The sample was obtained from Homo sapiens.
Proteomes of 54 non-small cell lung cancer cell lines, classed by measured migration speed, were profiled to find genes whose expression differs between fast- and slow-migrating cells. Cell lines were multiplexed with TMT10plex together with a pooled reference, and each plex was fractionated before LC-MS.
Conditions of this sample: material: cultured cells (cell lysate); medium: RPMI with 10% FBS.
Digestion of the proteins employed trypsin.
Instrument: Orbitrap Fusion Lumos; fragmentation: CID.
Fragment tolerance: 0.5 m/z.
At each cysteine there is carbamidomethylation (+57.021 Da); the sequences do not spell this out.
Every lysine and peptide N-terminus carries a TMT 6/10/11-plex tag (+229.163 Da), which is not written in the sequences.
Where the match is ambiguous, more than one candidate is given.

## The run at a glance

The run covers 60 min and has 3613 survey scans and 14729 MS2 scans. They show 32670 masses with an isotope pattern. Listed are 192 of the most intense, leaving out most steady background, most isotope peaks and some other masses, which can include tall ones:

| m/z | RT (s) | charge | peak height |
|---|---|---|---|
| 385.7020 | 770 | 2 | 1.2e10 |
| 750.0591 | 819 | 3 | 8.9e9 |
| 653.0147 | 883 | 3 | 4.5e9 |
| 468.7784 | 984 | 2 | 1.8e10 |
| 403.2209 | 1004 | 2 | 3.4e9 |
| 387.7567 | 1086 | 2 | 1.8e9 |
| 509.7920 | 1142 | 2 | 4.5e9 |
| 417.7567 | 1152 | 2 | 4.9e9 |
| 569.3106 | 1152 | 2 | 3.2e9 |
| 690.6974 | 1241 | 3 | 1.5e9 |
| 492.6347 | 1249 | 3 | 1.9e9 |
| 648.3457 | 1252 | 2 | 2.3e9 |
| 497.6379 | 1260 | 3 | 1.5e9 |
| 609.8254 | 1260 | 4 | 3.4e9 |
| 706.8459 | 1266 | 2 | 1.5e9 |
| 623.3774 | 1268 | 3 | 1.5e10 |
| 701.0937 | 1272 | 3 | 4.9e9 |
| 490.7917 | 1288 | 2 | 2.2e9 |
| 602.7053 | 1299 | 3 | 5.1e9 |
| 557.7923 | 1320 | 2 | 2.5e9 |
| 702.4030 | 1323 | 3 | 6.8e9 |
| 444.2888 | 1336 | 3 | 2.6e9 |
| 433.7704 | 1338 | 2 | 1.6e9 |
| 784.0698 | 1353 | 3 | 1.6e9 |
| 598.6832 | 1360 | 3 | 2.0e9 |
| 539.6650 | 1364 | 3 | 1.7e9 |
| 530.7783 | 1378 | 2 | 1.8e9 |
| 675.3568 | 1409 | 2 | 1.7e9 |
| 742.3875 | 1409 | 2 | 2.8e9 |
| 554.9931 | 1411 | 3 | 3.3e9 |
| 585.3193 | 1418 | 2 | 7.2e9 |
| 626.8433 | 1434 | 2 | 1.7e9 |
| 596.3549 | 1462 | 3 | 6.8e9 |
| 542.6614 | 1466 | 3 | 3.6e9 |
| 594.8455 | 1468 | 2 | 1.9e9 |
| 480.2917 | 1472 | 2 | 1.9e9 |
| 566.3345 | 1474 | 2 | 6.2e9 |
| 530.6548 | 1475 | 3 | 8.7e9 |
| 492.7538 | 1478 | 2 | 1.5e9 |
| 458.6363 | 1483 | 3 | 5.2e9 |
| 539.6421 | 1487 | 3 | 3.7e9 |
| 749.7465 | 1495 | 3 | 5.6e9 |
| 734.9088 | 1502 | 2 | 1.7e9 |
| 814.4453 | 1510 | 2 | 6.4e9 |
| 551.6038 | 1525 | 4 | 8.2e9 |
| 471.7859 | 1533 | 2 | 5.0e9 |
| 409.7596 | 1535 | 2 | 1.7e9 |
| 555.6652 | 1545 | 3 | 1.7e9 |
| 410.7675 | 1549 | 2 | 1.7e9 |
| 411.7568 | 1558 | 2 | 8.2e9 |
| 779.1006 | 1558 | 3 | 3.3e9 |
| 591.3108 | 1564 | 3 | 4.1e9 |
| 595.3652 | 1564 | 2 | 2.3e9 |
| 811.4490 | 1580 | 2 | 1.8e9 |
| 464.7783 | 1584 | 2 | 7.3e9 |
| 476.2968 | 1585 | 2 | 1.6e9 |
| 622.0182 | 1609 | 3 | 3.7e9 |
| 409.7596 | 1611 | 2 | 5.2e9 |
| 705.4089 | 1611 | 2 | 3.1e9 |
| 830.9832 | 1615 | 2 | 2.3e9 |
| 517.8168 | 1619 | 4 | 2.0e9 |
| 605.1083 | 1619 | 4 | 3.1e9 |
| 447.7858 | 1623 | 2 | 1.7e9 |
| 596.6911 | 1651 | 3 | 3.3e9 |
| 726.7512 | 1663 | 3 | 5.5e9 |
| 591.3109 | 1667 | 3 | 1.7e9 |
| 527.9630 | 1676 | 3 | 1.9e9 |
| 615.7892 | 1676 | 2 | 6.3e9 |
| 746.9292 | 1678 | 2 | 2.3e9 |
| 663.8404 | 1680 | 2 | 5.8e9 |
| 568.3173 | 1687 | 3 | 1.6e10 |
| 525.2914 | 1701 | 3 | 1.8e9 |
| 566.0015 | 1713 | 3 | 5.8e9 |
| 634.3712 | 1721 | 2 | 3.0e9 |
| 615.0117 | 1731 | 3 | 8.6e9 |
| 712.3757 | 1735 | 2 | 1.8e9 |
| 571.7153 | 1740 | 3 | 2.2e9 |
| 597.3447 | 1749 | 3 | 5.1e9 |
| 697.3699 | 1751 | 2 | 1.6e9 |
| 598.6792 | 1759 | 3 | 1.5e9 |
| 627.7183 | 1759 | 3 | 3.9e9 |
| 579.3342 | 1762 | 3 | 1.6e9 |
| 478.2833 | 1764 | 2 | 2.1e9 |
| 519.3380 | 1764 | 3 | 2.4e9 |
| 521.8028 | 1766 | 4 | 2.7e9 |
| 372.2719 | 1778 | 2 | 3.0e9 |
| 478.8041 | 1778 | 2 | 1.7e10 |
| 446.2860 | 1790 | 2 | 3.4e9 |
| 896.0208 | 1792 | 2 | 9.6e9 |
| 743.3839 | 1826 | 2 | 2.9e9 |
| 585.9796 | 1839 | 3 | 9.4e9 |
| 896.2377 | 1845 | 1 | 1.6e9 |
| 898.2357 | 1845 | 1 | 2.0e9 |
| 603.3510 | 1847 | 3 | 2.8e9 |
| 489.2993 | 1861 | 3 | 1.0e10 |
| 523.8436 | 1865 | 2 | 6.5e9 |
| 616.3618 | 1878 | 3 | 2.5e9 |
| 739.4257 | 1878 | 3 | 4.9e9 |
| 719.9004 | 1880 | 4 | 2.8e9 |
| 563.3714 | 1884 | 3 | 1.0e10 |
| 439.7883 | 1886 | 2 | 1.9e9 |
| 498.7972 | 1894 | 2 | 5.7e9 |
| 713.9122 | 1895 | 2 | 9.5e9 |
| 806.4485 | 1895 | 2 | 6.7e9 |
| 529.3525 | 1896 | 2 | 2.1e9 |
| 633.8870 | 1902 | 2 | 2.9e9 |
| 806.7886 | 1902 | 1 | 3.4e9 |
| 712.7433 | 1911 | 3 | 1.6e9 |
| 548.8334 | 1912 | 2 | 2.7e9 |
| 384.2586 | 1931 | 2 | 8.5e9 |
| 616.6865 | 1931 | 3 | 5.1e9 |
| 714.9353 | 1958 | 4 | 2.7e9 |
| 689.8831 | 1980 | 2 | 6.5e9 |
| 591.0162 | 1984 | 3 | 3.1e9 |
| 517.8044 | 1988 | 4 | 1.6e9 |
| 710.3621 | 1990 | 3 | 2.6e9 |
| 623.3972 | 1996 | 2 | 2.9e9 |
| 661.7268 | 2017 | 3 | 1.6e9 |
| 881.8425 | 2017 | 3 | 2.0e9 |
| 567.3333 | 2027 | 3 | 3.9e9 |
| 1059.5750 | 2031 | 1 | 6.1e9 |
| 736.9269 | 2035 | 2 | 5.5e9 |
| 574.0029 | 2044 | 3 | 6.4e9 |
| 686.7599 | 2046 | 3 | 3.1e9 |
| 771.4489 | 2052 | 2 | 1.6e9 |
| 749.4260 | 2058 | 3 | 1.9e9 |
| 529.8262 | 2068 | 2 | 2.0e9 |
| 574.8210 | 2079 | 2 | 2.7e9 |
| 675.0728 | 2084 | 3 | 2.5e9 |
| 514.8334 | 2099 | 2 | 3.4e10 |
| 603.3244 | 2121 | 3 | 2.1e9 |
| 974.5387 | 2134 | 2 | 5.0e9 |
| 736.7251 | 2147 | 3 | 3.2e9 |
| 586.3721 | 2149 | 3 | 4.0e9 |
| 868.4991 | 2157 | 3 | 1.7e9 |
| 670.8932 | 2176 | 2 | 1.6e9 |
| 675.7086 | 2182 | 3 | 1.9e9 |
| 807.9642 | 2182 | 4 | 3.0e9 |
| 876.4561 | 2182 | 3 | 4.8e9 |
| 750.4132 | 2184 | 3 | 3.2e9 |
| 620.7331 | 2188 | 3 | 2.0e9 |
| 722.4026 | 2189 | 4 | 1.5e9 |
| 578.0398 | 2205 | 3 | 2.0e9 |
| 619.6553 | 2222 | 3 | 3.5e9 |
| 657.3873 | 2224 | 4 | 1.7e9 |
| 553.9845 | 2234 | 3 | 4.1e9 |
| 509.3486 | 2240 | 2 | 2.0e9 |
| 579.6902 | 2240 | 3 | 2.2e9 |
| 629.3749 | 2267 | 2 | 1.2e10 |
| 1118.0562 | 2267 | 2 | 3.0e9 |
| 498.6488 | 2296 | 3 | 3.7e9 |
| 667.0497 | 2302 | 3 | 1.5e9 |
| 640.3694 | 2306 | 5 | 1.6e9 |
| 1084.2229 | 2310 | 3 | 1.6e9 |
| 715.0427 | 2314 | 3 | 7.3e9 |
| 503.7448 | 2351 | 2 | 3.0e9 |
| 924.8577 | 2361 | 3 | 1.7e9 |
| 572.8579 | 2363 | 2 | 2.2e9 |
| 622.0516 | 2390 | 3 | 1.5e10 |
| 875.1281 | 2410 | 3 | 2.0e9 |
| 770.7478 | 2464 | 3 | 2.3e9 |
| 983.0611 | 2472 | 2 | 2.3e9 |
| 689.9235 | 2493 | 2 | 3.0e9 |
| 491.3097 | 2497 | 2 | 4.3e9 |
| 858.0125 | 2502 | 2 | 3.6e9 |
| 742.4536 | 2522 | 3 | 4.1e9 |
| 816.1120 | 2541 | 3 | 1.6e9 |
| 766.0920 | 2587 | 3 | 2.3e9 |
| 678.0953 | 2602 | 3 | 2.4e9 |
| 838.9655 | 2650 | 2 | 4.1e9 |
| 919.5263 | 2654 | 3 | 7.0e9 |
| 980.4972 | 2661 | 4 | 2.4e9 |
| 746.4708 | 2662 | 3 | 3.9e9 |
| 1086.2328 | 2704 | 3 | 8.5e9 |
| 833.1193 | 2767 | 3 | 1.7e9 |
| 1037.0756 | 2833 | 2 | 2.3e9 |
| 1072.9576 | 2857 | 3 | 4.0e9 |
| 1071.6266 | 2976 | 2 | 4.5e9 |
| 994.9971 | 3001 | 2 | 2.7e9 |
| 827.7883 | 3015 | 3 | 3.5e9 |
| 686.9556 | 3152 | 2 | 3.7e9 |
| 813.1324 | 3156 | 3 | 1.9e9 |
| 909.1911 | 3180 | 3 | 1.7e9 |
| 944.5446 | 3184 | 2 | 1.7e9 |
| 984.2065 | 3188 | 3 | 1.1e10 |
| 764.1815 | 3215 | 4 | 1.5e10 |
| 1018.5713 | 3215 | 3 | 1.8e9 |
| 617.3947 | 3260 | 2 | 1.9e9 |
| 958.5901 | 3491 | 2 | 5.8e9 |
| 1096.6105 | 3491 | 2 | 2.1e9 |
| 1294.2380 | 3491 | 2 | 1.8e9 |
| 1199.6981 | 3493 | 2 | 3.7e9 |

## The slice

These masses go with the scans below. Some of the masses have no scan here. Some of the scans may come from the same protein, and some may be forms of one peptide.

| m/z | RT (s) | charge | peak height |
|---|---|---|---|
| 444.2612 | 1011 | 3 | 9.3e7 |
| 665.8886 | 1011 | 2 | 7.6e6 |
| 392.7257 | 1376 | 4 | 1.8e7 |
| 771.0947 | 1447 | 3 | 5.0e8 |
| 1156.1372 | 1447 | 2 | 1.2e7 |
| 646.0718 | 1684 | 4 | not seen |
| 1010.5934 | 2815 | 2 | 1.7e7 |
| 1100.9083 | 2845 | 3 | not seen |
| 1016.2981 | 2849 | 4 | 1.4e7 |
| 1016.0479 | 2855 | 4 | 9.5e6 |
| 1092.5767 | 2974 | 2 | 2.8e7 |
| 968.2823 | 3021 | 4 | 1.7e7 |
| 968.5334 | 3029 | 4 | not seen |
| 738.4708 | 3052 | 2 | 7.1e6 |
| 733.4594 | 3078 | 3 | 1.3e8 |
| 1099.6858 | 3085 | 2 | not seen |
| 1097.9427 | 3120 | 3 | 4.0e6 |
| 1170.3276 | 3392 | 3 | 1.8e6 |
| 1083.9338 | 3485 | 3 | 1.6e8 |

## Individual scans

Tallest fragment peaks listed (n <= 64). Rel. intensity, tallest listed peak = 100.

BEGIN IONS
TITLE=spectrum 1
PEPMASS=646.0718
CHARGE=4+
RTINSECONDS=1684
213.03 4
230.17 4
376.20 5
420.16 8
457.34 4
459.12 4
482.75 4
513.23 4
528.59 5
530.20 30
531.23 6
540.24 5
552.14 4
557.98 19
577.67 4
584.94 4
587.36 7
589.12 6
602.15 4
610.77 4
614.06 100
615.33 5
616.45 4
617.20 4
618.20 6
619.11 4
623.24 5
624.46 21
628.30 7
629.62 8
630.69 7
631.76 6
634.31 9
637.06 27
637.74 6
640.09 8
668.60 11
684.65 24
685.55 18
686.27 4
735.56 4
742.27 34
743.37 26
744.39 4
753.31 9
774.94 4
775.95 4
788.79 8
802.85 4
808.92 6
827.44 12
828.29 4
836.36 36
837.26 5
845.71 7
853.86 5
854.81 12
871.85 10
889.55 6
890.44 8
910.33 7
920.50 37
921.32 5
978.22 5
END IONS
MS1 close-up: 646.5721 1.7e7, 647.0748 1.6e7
Candidates: {"TAGAPDPAWDWQHVGPGYRDR": "99%"}
From: Nucleolar protein 3 (NOL3, O60936)
Fragment assignments: y13++ (836.36); y13+++ (557.98); y14++ (871.85); y15++ (920.50); y15+++ (614.06); y17+++ (684.65); b3+ (459.12); b4+ (530.20); b6+ (742.27); b7++ (420.16); b8+ (910.33); y13-H2O++ (827.44); b4+ M+1 (531.23)

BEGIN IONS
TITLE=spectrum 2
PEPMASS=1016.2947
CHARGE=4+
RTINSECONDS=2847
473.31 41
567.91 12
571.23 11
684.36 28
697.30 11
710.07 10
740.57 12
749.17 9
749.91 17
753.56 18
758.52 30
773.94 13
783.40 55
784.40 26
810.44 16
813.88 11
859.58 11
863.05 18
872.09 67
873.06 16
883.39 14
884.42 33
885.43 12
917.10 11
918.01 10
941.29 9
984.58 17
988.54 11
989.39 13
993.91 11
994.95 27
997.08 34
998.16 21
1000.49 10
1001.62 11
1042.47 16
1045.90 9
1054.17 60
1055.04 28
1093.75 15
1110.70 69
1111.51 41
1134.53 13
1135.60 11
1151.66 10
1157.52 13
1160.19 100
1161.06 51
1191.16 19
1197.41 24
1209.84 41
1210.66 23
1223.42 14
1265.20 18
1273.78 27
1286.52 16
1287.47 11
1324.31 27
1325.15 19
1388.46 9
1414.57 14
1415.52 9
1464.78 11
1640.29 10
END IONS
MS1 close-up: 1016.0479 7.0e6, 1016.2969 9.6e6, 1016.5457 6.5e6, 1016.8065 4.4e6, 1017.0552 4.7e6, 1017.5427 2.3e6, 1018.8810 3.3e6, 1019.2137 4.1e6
Candidates: {"AVGNIVTGTDEQTQVVLNCDVLSHFPNLLSHPK selected as M+1": "45%", "AVGNIVTGTDEQ[+0.9840]TQVVLNCDVLSHFPNLLSHPK": "25%", "AVGNIVTGTDEQTQ[+0.9840]VVLNCDVLSHFPNLLSHPK": "10%", "AVGNIVTGTDEQTQVVLN[+0.9840]CDVLSHFPNLLSHPK": "5%"}
From: Importin subunit alpha-4 (KPNA3, O00505)
Fragment assignments for the first candidate: y2+ (473.31); y4+ (697.30); y5+ (810.44); y8+ (1134.53); y8++ (567.91); y10++ (710.07); y11++ (753.56); y13++ (859.58); y14++ (917.10); y15++ (997.08); y16++ (1054.17); y17++ (1110.70); y18++ (1160.19); y18+++ (773.94); y19++ (1209.84); y20++ (1273.78); y21++ (1324.31); y21+++ (883.39); y22++ (1388.46); y27++ (1640.29); y27+++ (1093.75); b4+ (571.23); b5+ (684.36); b6+ (783.40); b7+ (884.42); b9+ (1042.47); b10+ (1157.52); b11+ (1286.52); b12+ (1414.57); b15++ (872.09); b6+ M+1 (784.40); b7+ M+1 (885.43); y8+ M+1 (1135.60); b11+ M+1 (1287.47); b12+ M+1 (1415.52)

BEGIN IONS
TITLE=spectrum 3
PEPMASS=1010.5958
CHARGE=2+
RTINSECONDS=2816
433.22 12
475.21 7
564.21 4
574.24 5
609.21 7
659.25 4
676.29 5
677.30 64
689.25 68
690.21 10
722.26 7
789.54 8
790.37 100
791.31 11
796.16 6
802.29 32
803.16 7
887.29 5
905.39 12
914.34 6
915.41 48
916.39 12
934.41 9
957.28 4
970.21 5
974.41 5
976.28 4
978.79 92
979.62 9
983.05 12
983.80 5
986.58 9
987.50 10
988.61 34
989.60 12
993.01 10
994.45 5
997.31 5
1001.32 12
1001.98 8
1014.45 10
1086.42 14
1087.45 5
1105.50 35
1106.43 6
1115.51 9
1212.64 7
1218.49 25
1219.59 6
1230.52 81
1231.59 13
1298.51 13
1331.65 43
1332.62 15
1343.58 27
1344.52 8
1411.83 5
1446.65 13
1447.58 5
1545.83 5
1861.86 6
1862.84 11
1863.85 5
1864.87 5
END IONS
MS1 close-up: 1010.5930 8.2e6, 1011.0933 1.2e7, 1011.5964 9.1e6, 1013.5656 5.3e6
Candidates: {"TGSVDIIVTDLPFGK": "99%"}
From: tRNA (guanine(6)-N(2))-methyltransferase THUMP3 (THUMPD3, Q9BV44)
Fragment assignments: y2+ (433.22); y4+ (677.30); y5+ (790.37); y6+ (905.39); y8+ (1105.50); y9+ (1218.49); y10+ (1331.65); y11+ (1446.65); y12+ (1545.83); b3+ (475.21); b4+ (574.24); b5+ (689.25); b6+ (802.29); b7+ (915.41); b8+ (1014.45); b9+ (1115.51); b10+ (1230.52); b11+ (1343.58); y4-H2O+ (659.25); b10-H2O+ (1212.64); parent-H2O++ (1001.32); b5+ M+1 (690.21); y5+ M+1 (791.31); b6+ M+1 (803.16); b7+ M+1 (916.39); y8+ M+1 (1106.43); y9+ M+1 (1219.59); b10+ M+1 (1231.59); y10+ M+1 (1332.62); b11+ M+1 (1344.52); y11+ M+1 (1447.58)

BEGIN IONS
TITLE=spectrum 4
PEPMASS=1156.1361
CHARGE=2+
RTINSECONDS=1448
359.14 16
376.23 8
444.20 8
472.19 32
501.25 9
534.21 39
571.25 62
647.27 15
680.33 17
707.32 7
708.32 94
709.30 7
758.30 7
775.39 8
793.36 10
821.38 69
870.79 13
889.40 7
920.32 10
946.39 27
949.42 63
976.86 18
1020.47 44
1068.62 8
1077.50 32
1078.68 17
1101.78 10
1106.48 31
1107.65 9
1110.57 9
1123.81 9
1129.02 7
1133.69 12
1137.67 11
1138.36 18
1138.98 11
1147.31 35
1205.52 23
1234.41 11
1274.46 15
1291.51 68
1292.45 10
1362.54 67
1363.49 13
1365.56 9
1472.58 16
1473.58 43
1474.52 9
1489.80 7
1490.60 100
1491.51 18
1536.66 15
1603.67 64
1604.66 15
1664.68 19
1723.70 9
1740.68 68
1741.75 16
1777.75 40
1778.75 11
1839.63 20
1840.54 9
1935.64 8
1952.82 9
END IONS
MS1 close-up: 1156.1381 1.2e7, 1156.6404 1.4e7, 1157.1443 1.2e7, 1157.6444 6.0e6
Candidates: {"EIVHIQAGQCGNQIGTK": "99%"}
From: Tubulin beta-6 chain (TUBB6, Q9BUF5)
Fragment assignments: y1+ (376.23); y3+ (534.21); y4+ (647.27); y5+ (775.39); y6+ (889.40); y7+ (946.39); y8+ (1106.48); y9+ (1234.41); y10+ (1291.51); y11+ (1362.54); y12+ (1490.60); y13+ (1603.67); y14+ (1740.68); y14++ (870.79); y15++ (920.32); y16+ (1952.82); y16++ (976.86); b2+ (472.19); b3+ (571.25); b4+ (708.32); b5+ (821.38); b6+ (949.42); b7+ (1020.47); b8+ (1077.50); b9+ (1205.52); b10+ (1365.56); b12+ (1536.66); b13+ (1664.68); b14+ (1777.75); y5-NH3+ (758.30); y10-NH3+ (1274.46); y12-H2O+ (1472.58); y12-NH3+ (1473.58); y14-NH3+ (1723.70); a2+ (444.20); a4+ (680.33); a5+ (793.36); b1+ or y1-NH3+ (359.14); parent-H2O++ (1147.31); b4+ M+1 (709.30); b8+ M+1 (1078.68); y8+ M+1 (1107.65); y10+ M+1 (1292.45); y11+ M+1 (1363.49); y12-NH3+ M+1 (1474.52); y12+ M+1 (1491.51); y13+ M+1 (1604.66); y14+ M+1 (1741.75); b14+ M+1 (1778.75)

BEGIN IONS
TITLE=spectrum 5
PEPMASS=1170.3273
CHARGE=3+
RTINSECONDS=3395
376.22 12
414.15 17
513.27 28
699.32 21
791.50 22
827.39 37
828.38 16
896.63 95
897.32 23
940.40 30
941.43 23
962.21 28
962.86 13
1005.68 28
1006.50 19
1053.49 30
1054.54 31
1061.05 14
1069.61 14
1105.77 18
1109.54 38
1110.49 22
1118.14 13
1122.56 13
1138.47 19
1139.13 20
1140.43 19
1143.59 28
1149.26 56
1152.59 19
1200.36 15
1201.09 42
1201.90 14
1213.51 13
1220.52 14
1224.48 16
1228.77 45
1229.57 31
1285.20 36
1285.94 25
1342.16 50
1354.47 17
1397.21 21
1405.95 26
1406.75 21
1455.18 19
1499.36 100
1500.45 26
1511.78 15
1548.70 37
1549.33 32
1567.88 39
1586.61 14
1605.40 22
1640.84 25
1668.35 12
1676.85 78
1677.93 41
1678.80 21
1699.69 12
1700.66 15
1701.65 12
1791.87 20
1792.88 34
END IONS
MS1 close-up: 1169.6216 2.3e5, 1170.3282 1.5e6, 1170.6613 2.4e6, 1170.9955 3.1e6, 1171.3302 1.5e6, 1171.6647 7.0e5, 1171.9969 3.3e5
Candidates: {"AIVWQLLCSAQSMPIKDQYSELLK": "99%"}
From: Ecotropic viral integration site 5 protein homolog (EVI5, O60447)
Fragment assignments: y1+ (376.22); y7+ (1109.54); y8+ (1224.48); y9++ (791.50); y11+ (1791.87); y11++ (896.63); y12++ (962.21); y13++ (1005.68); y14++ (1069.61); y17++ (1228.77); y18++ (1285.20); y19++ (1342.16); y20++ (1405.95); y22++ (1548.70); b2+ (414.15); b3+ (513.27); b4+ (699.32); b5+ (827.39); b6+ (940.40); b7+ (1053.49); b8+ (1213.51); b12+ (1586.61); b16++ (1143.59); b17++ (1201.09); y10-H2O+ (1676.85); b5+ M+1 (828.38); y7+ M+1 (1110.49); y10-H2O+ M+1 (1677.93)

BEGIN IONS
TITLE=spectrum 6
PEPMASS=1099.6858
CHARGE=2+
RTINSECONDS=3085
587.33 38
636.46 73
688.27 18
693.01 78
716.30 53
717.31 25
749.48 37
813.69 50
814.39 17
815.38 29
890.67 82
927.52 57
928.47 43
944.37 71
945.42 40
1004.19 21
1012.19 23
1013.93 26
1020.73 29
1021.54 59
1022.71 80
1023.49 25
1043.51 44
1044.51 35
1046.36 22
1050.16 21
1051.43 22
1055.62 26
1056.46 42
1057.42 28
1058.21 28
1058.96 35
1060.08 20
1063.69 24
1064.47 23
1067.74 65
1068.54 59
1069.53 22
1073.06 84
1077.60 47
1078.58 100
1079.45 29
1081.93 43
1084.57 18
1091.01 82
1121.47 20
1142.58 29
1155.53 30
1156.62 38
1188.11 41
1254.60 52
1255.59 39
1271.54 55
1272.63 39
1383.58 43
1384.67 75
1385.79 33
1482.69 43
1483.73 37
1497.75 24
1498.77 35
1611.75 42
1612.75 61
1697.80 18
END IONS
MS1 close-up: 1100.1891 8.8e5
Candidates: {"KEVEVVEIIQATIIR": "99%"}
From: Major vault protein (MVP, Q14764)
Fragment assignments: y7+ (814.39); y8+ (927.52); y9+ (1056.46); y10+ (1155.53); y11+ (1254.60); y12+ (1383.58); y13+ (1482.69); y14+ (1611.75); b1+ (587.33); b2+ (716.30); b3+ (815.38); b4+ (944.37); b5+ (1043.51); b6+ (1142.58); b7+ (1271.54); b8+ (1384.67); b9+ (1497.75); b9++ (749.48); a2+ (688.27); b2+ M+1 (717.31); y8+ M+1 (928.47); b4+ M+1 (945.42); b5+ M+1 (1044.51); y9+ M+1 (1057.42); y11+ M+1 (1255.59); b7+ M+1 (1272.63); b8+ M+1 (1385.79); y13+ M+1 (1483.73)

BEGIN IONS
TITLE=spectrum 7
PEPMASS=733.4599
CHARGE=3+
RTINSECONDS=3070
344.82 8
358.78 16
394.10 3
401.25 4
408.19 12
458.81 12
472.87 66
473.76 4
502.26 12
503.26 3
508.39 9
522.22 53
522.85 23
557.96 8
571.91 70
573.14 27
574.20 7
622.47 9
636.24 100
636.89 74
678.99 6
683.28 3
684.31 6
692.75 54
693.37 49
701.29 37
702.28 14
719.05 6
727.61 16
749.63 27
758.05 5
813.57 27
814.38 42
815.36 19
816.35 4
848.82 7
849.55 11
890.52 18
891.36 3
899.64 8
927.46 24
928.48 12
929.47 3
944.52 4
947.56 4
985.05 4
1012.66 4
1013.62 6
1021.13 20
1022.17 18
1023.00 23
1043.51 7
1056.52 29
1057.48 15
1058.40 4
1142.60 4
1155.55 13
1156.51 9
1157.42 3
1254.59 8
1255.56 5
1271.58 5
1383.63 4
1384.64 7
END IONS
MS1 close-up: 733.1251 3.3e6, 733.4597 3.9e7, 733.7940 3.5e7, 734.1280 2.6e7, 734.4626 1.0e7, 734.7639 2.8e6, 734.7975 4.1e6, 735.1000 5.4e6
The same neutral mass as scan 6, in a different charge state and at about the same time. Recurring here: scan 6's b7+, b8+, b9++, y7+, y8+, y9+, y10+ and y12+.
Candidates: {"KEVEVVEIIQATIIR": "99%"}
From: Major vault protein (MVP, Q14764)
Fragment assignments: y3+ (401.25); y4+ (502.26); y6+ (701.29); y7+ (814.38); y8+ (927.46); y9+ (1056.52); y10+ (1155.55); y12+ (1383.63); b2++ (358.78); b4+ (944.52); b4++ (472.87); b5+ (1043.51); b5++ (522.22); b6+ (1142.60); b6++ (571.91); b7+ (1271.58); b7++ (636.24); b8+ (1384.64); b8++ (693.37); b9++ (749.63); b10++ (813.57); b11++ (848.82); b12++ (899.64); b14++ (1012.66); b12-H2O++ (890.52); b3++ or y7++ (408.19); parent-H2O+++ (727.61); y4+ M+1 (503.26); y6+ M+1 (702.28); y8+ M+1 (928.48); y9+ M+1 (1057.48); y10+ M+1 (1156.51)

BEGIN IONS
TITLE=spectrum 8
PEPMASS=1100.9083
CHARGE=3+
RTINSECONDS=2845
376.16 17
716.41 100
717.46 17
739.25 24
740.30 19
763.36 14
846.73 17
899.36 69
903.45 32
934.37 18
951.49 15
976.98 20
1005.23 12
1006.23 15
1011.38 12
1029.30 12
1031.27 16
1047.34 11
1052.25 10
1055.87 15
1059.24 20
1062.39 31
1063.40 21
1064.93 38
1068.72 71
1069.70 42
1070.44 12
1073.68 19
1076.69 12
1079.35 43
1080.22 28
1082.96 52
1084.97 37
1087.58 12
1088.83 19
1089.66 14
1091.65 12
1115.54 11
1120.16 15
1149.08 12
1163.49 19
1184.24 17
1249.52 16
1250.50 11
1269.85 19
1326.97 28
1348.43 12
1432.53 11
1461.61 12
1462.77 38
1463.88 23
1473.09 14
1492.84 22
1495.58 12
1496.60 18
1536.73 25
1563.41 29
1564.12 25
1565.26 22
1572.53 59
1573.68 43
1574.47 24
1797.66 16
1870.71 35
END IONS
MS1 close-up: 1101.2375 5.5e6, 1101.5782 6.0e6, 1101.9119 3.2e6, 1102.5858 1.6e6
Candidates: {"SGPFGQLFRPDNFIFGQTGAGNNW[+15.9949]AK": "70%", "none of these": "30%"}
From: Tubulin beta-6 chain (TUBB6, Q9BUF5), if the peptide is right
Fragment assignments: y1+ (376.16); y4+ (763.36); y6+ (934.37); y8+ (1062.39); y9+ (1163.49); y12+ (1495.58); y20++ (1249.52); y25++ (1492.84); b11++ (716.41); b14++ (903.45); b15++ (976.98); b19++ (1149.08); b22++ (1269.85); b23++ (1326.97); b20++ or y19-H2O++ (1184.24); y8+ M+1 (1063.40)

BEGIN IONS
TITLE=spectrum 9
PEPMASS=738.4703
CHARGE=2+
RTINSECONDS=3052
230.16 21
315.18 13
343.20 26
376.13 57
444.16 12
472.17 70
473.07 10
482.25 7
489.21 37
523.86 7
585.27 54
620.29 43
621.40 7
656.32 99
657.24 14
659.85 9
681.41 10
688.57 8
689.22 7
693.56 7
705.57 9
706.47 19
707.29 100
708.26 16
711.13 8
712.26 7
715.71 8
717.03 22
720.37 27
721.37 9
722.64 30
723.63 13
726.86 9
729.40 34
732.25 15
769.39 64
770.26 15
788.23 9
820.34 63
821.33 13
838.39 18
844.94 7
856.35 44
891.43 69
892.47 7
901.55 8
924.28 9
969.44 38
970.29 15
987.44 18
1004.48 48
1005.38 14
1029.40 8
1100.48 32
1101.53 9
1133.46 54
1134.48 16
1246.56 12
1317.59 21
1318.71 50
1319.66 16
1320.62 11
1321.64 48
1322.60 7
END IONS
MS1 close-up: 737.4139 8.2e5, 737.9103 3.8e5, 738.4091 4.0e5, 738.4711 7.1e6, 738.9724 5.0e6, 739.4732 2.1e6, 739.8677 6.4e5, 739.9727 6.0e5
Candidates: {"LELALSMIK": "99%"}
From: Isoform 2 of Myomegalin (PDE4DIP, Q5VU43-2) (or a close relative)
Fragment assignments: y1+ (376.13); y2+ (489.21); y3+ (620.29); y4+ (707.29); y5+ (820.34); y6+ (891.43); y7+ (1004.48); y8+ (1133.46); b1+ (343.20); b2+ (472.17); b3+ (585.27); b4+ (656.32); b5+ (769.39); b6+ (856.35); b7+ (987.44); b8+ (1100.48); y4-H2O+ (689.22); b6-H2O+ (838.39); b7-H2O+ (969.44); a1+ (315.18); a2+ (444.16); parent-H2O++ (729.40); b2+ M+1 (473.07); y3+ M+1 (621.40); b4+ M+1 (657.24); y4+ M+1 (708.26); b5+ M+1 (770.26); y5+ M+1 (821.33); y6+ M+1 (892.47); b7-H2O+ M+1 (970.29); y7+ M+1 (1005.38); b8+ M+1 (1101.53); y8+ M+1 (1134.48)

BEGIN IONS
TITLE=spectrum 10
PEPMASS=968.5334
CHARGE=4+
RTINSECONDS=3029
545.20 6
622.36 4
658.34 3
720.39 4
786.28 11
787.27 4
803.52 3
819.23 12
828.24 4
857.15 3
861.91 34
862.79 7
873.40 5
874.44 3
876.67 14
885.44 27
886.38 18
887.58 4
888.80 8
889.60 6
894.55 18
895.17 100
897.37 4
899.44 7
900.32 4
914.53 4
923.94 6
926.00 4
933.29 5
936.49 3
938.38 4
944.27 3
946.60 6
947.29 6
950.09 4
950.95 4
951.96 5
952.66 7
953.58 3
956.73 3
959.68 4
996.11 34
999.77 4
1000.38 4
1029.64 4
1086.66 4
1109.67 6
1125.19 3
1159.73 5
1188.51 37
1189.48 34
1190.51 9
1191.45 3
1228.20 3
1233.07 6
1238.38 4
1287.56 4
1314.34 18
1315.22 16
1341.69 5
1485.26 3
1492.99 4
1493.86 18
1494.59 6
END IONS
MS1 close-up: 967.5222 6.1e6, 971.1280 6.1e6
Candidates: {"SLDIQVPNFPADETKGFHQVPFAPIVFIER selected as M+1": "85%", "none of these": "15%"}
From: Glutamine--tRNA ligase (QARS1, P47897)
Fragment assignments: y7+ (873.40); y10+ (1188.51); y11+ (1287.56); y21++ (1314.34); y21+++ (876.67); y24+++ (996.11); b3+ (545.20); b4+ (658.34); b5+ (786.28); b6+ (885.44); b17++ (1159.73); b18++ (1228.20); b18+++ (819.23); b19+++ (861.91); b20++ (1341.69); b20+++ (895.17); b20-H2O+++ (888.80); b5+ M+1 (787.27); y7+ M+1 (874.44); b6+ M+1 (886.38); y10+ M+1 (1189.48)

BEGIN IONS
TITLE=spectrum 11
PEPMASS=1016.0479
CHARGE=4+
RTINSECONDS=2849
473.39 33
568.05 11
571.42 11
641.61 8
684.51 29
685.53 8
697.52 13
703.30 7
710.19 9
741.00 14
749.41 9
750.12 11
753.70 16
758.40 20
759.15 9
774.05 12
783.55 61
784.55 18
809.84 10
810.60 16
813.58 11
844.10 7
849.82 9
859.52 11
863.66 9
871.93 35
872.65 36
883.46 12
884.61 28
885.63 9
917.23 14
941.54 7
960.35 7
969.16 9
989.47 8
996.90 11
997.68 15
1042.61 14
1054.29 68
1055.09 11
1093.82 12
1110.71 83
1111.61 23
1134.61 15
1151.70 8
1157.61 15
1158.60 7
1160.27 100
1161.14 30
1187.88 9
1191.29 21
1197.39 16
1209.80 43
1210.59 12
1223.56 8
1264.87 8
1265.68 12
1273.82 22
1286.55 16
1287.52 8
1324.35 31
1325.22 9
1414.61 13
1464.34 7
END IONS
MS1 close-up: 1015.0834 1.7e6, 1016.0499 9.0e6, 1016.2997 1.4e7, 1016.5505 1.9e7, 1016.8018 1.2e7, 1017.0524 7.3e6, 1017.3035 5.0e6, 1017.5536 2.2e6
Candidates: {"AVGNIVTGTDEQTQVVLNCDVLSHFPNLLSHPK": "99%"}
From: Importin subunit alpha-4 (KPNA3, O00505)
Fragment assignments: y2+ (473.39); y4+ (697.52); y5+ (810.60); y8+ (1134.61); y8++ (568.05); y9++ (641.61); y10++ (710.19); y11++ (753.70); y13++ (859.52); y14++ (917.23); y16++ (1054.29); y16+++ (703.30); y17++ (1110.71); y17+++ (741.00); y18++ (1160.27); y18+++ (774.05); y19++ (1209.80); y20++ (1273.82); y20+++ (849.82); y21++ (1324.35); y21+++ (883.46); y27+++ (1093.82); b4+ (571.42); b5+ (684.51); b6+ (783.55); b7+ (884.61); b8+ (941.54); b9+ (1042.61); b10+ (1157.61); b25++ (1464.34); b17-H2O++ or y23+++ (969.16); b5+ M+1 (685.53); b6+ M+1 (784.55); b7+ M+1 (885.63); b10+ M+1 (1158.60)

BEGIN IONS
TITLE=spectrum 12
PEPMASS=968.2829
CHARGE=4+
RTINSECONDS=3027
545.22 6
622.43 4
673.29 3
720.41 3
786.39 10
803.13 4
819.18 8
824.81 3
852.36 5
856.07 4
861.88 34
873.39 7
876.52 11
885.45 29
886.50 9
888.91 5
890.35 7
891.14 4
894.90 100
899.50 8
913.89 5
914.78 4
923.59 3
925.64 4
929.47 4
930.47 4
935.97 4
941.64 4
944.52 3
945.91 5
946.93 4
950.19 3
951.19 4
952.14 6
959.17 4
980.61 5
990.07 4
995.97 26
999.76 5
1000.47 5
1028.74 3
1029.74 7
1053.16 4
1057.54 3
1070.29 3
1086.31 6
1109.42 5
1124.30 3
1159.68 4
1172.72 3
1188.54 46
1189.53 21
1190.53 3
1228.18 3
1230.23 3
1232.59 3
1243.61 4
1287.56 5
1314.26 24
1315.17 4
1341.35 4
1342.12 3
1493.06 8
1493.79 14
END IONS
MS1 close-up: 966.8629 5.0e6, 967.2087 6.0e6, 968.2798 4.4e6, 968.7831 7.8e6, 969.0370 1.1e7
Candidates: {"SLDIQVPNFPADETKGFHQVPFAPIVFIER": "99%"}
From: Glutamine--tRNA ligase (QARS1, P47897)
Fragment assignments: y7+ (873.39); y8+ (944.52); y10+ (1188.54); y11+ (1287.56); y18++ (1172.72); y19++ (1230.23); y21++ (1314.26); y21+++ (876.52); y24++ (1493.79); y24+++ (995.97); b3+ (545.22); b5+ (786.39); b6+ (885.45); b9+ (1243.61); b17++ (1159.68); b18++ (1228.18); b18+++ (819.18); b19+++ (861.88); b20+++ (894.90); b6+ M+1 (886.50); y10+ M+1 (1189.53)

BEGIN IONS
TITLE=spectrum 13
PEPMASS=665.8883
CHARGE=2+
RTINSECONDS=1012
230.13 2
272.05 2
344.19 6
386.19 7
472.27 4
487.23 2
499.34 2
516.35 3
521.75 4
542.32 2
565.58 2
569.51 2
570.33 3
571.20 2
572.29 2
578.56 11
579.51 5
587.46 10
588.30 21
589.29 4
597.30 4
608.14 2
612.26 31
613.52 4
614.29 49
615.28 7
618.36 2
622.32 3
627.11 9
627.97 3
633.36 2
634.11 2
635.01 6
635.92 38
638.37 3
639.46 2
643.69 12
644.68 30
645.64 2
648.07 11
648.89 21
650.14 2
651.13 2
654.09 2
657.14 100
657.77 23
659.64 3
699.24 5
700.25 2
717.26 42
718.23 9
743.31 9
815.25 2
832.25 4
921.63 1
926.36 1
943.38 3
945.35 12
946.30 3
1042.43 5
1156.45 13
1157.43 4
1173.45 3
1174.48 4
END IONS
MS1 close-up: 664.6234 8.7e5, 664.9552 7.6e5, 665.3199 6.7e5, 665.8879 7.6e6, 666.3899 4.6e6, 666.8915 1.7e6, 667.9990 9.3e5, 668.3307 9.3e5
Candidates: {"RLDETVVNR": "99%"}
From: DNA mismatch repair protein Mlh1 (MLH1, P40692)
Fragment assignments: y5+ (588.30); y6+ (717.26); y7+ (832.25); y8+ (945.35); b1+ (386.19); b2+ (499.34); b3+ (614.29); b4+ (743.31); b6+ (943.38); b7+ (1042.43); b8+ (1156.45); y5-H2O+ (570.33); y6-H2O+ (699.24); b3-NH3+ (597.30); b6-NH3+ (926.36); parent-H2O++ (657.14); parent-NH3++ (657.77); y5+ M+1 (589.29); b3+ M+1 (615.28); y6+ M+1 (718.23); y8+ M+1 (946.30); b8+ M+1 (1157.43)

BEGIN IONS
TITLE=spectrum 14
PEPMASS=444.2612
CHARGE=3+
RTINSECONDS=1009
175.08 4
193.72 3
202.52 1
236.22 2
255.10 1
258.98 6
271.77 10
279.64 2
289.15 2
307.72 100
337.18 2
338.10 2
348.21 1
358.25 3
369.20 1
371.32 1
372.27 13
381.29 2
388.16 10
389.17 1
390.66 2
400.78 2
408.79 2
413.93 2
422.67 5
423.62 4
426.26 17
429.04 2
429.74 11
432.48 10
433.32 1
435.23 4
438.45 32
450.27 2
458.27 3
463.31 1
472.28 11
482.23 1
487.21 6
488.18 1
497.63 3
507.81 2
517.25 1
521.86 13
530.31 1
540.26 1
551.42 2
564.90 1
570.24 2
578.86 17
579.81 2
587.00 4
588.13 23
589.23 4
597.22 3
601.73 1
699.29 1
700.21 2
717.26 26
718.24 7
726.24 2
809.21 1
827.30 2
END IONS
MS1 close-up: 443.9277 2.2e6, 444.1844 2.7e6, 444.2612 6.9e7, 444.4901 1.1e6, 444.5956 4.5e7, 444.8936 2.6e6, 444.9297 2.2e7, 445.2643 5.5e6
Candidates: {"RLDETVVNR": "99%"}
From: DNA mismatch repair protein Mlh1 (MLH1, P40692)
Fragment assignments: y1+ (175.08); y3+ (388.16); y4+ (487.21); y5+ (588.13); y6+ (717.26); b1++ (193.72); b3++ (307.72); b4++ (372.27); b5++ (422.67); b6++ (472.28); b7++ (521.86); b8++ (578.86); b3-NH3+ (597.22); a1+ (358.25); parent-H2O+++ (438.45); y3+ M+1 (389.17); y4+ M+1 (488.18); y5+ M+1 (589.23); y6+ M+1 (718.24)

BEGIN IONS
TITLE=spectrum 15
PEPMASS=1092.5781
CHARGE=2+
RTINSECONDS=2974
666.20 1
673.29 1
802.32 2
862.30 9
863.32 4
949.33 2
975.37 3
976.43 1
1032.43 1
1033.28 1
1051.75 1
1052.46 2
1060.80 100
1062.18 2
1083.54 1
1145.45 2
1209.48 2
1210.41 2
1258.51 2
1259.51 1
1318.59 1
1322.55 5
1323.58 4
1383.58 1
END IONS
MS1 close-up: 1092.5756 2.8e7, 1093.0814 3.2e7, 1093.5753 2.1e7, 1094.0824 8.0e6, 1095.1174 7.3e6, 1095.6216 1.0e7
Candidates: {"LAMQEFM[+15.9949]ILPVGAESFR": "90%"}
From: Gamma-enolase (ENO2, P09104)
Fragment assignments: y6+ (666.20); y8+ (862.30); y9+ (975.37); b4+ (673.29); b5+ (802.32); b6+ (949.33); b8+ (1209.48); b9+ (1322.55); y8+ M+1 (863.32); y9+ M+1 (976.43); b8+ M+1 (1210.41); b9+ M+1 (1323.58)

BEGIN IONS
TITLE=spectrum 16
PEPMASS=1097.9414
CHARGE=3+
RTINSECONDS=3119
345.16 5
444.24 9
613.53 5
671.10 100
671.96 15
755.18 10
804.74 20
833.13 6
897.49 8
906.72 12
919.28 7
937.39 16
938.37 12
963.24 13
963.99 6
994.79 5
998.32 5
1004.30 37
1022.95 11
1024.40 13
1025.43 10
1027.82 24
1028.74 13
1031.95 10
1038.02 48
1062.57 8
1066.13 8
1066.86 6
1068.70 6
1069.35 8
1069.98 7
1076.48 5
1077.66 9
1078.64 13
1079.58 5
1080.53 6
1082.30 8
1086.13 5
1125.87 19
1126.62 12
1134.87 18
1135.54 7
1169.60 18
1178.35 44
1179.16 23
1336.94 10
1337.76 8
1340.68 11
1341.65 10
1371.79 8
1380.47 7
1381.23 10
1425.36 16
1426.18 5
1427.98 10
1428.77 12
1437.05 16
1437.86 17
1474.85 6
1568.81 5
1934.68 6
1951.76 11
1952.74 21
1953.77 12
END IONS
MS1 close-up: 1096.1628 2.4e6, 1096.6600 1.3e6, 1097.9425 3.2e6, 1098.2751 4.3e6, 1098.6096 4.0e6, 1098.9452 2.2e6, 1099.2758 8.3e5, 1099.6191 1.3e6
Candidates: unidentified

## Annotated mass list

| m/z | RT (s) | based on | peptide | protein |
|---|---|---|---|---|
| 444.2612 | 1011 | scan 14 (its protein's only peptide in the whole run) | RLDETVVNR | MLH1 (rests on one peptide) |
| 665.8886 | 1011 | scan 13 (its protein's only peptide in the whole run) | RLDETVVNR | MLH1 (rests on one peptide) |
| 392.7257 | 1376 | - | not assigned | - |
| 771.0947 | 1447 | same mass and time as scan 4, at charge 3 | EIVHIQAGQCGNQIGTK | TUBB6 |
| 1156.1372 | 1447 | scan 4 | EIVHIQAGQCGNQIGTK | TUBB6 |
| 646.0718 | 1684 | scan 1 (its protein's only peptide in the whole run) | TAGAPDPAWDWQHVGPGYRDR | NOL3 (rests on one peptide) |
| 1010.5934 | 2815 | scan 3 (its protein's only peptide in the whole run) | TGSVDIIVTDLPFGK | THUMPD3 (rests on one peptide) |
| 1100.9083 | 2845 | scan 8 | SGPFGQLFRPDNFIFGQTGAGNNW[+15.9949]AK (uncertain) | TUBB6, if the peptide is right |
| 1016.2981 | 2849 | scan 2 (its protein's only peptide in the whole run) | AVGNIVTGTDEQTQVVLNCDVLSHFPNLLSHPK selected as M+1 (modification uncertain) | KPNA3 (rests on one peptide) |
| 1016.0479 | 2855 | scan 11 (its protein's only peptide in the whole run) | AVGNIVTGTDEQTQVVLNCDVLSHFPNLLSHPK | KPNA3 (rests on one peptide) |
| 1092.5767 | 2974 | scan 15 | LAMQEFM[+15.9949]ILPVGAESFR | ENO2 |
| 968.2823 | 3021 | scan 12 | SLDIQVPNFPADETKGFHQVPFAPIVFIER | QARS1 |
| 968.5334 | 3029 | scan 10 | SLDIQVPNFPADETKGFHQVPFAPIVFIER selected as M+1 | QARS1 |
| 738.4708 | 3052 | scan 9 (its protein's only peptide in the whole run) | LELALSMIK | PDE4DIP (or a close relative) (rests on one peptide) |
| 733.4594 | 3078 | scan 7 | KEVEVVEIIQATIIR | MVP |
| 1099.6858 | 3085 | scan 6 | KEVEVVEIIQATIIR | MVP |
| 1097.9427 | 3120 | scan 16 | not assigned | - |
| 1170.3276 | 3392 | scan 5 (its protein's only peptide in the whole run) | AIVWQLLCSAQSMPIKDQYSELLK | EVI5 (rests on one peptide) |
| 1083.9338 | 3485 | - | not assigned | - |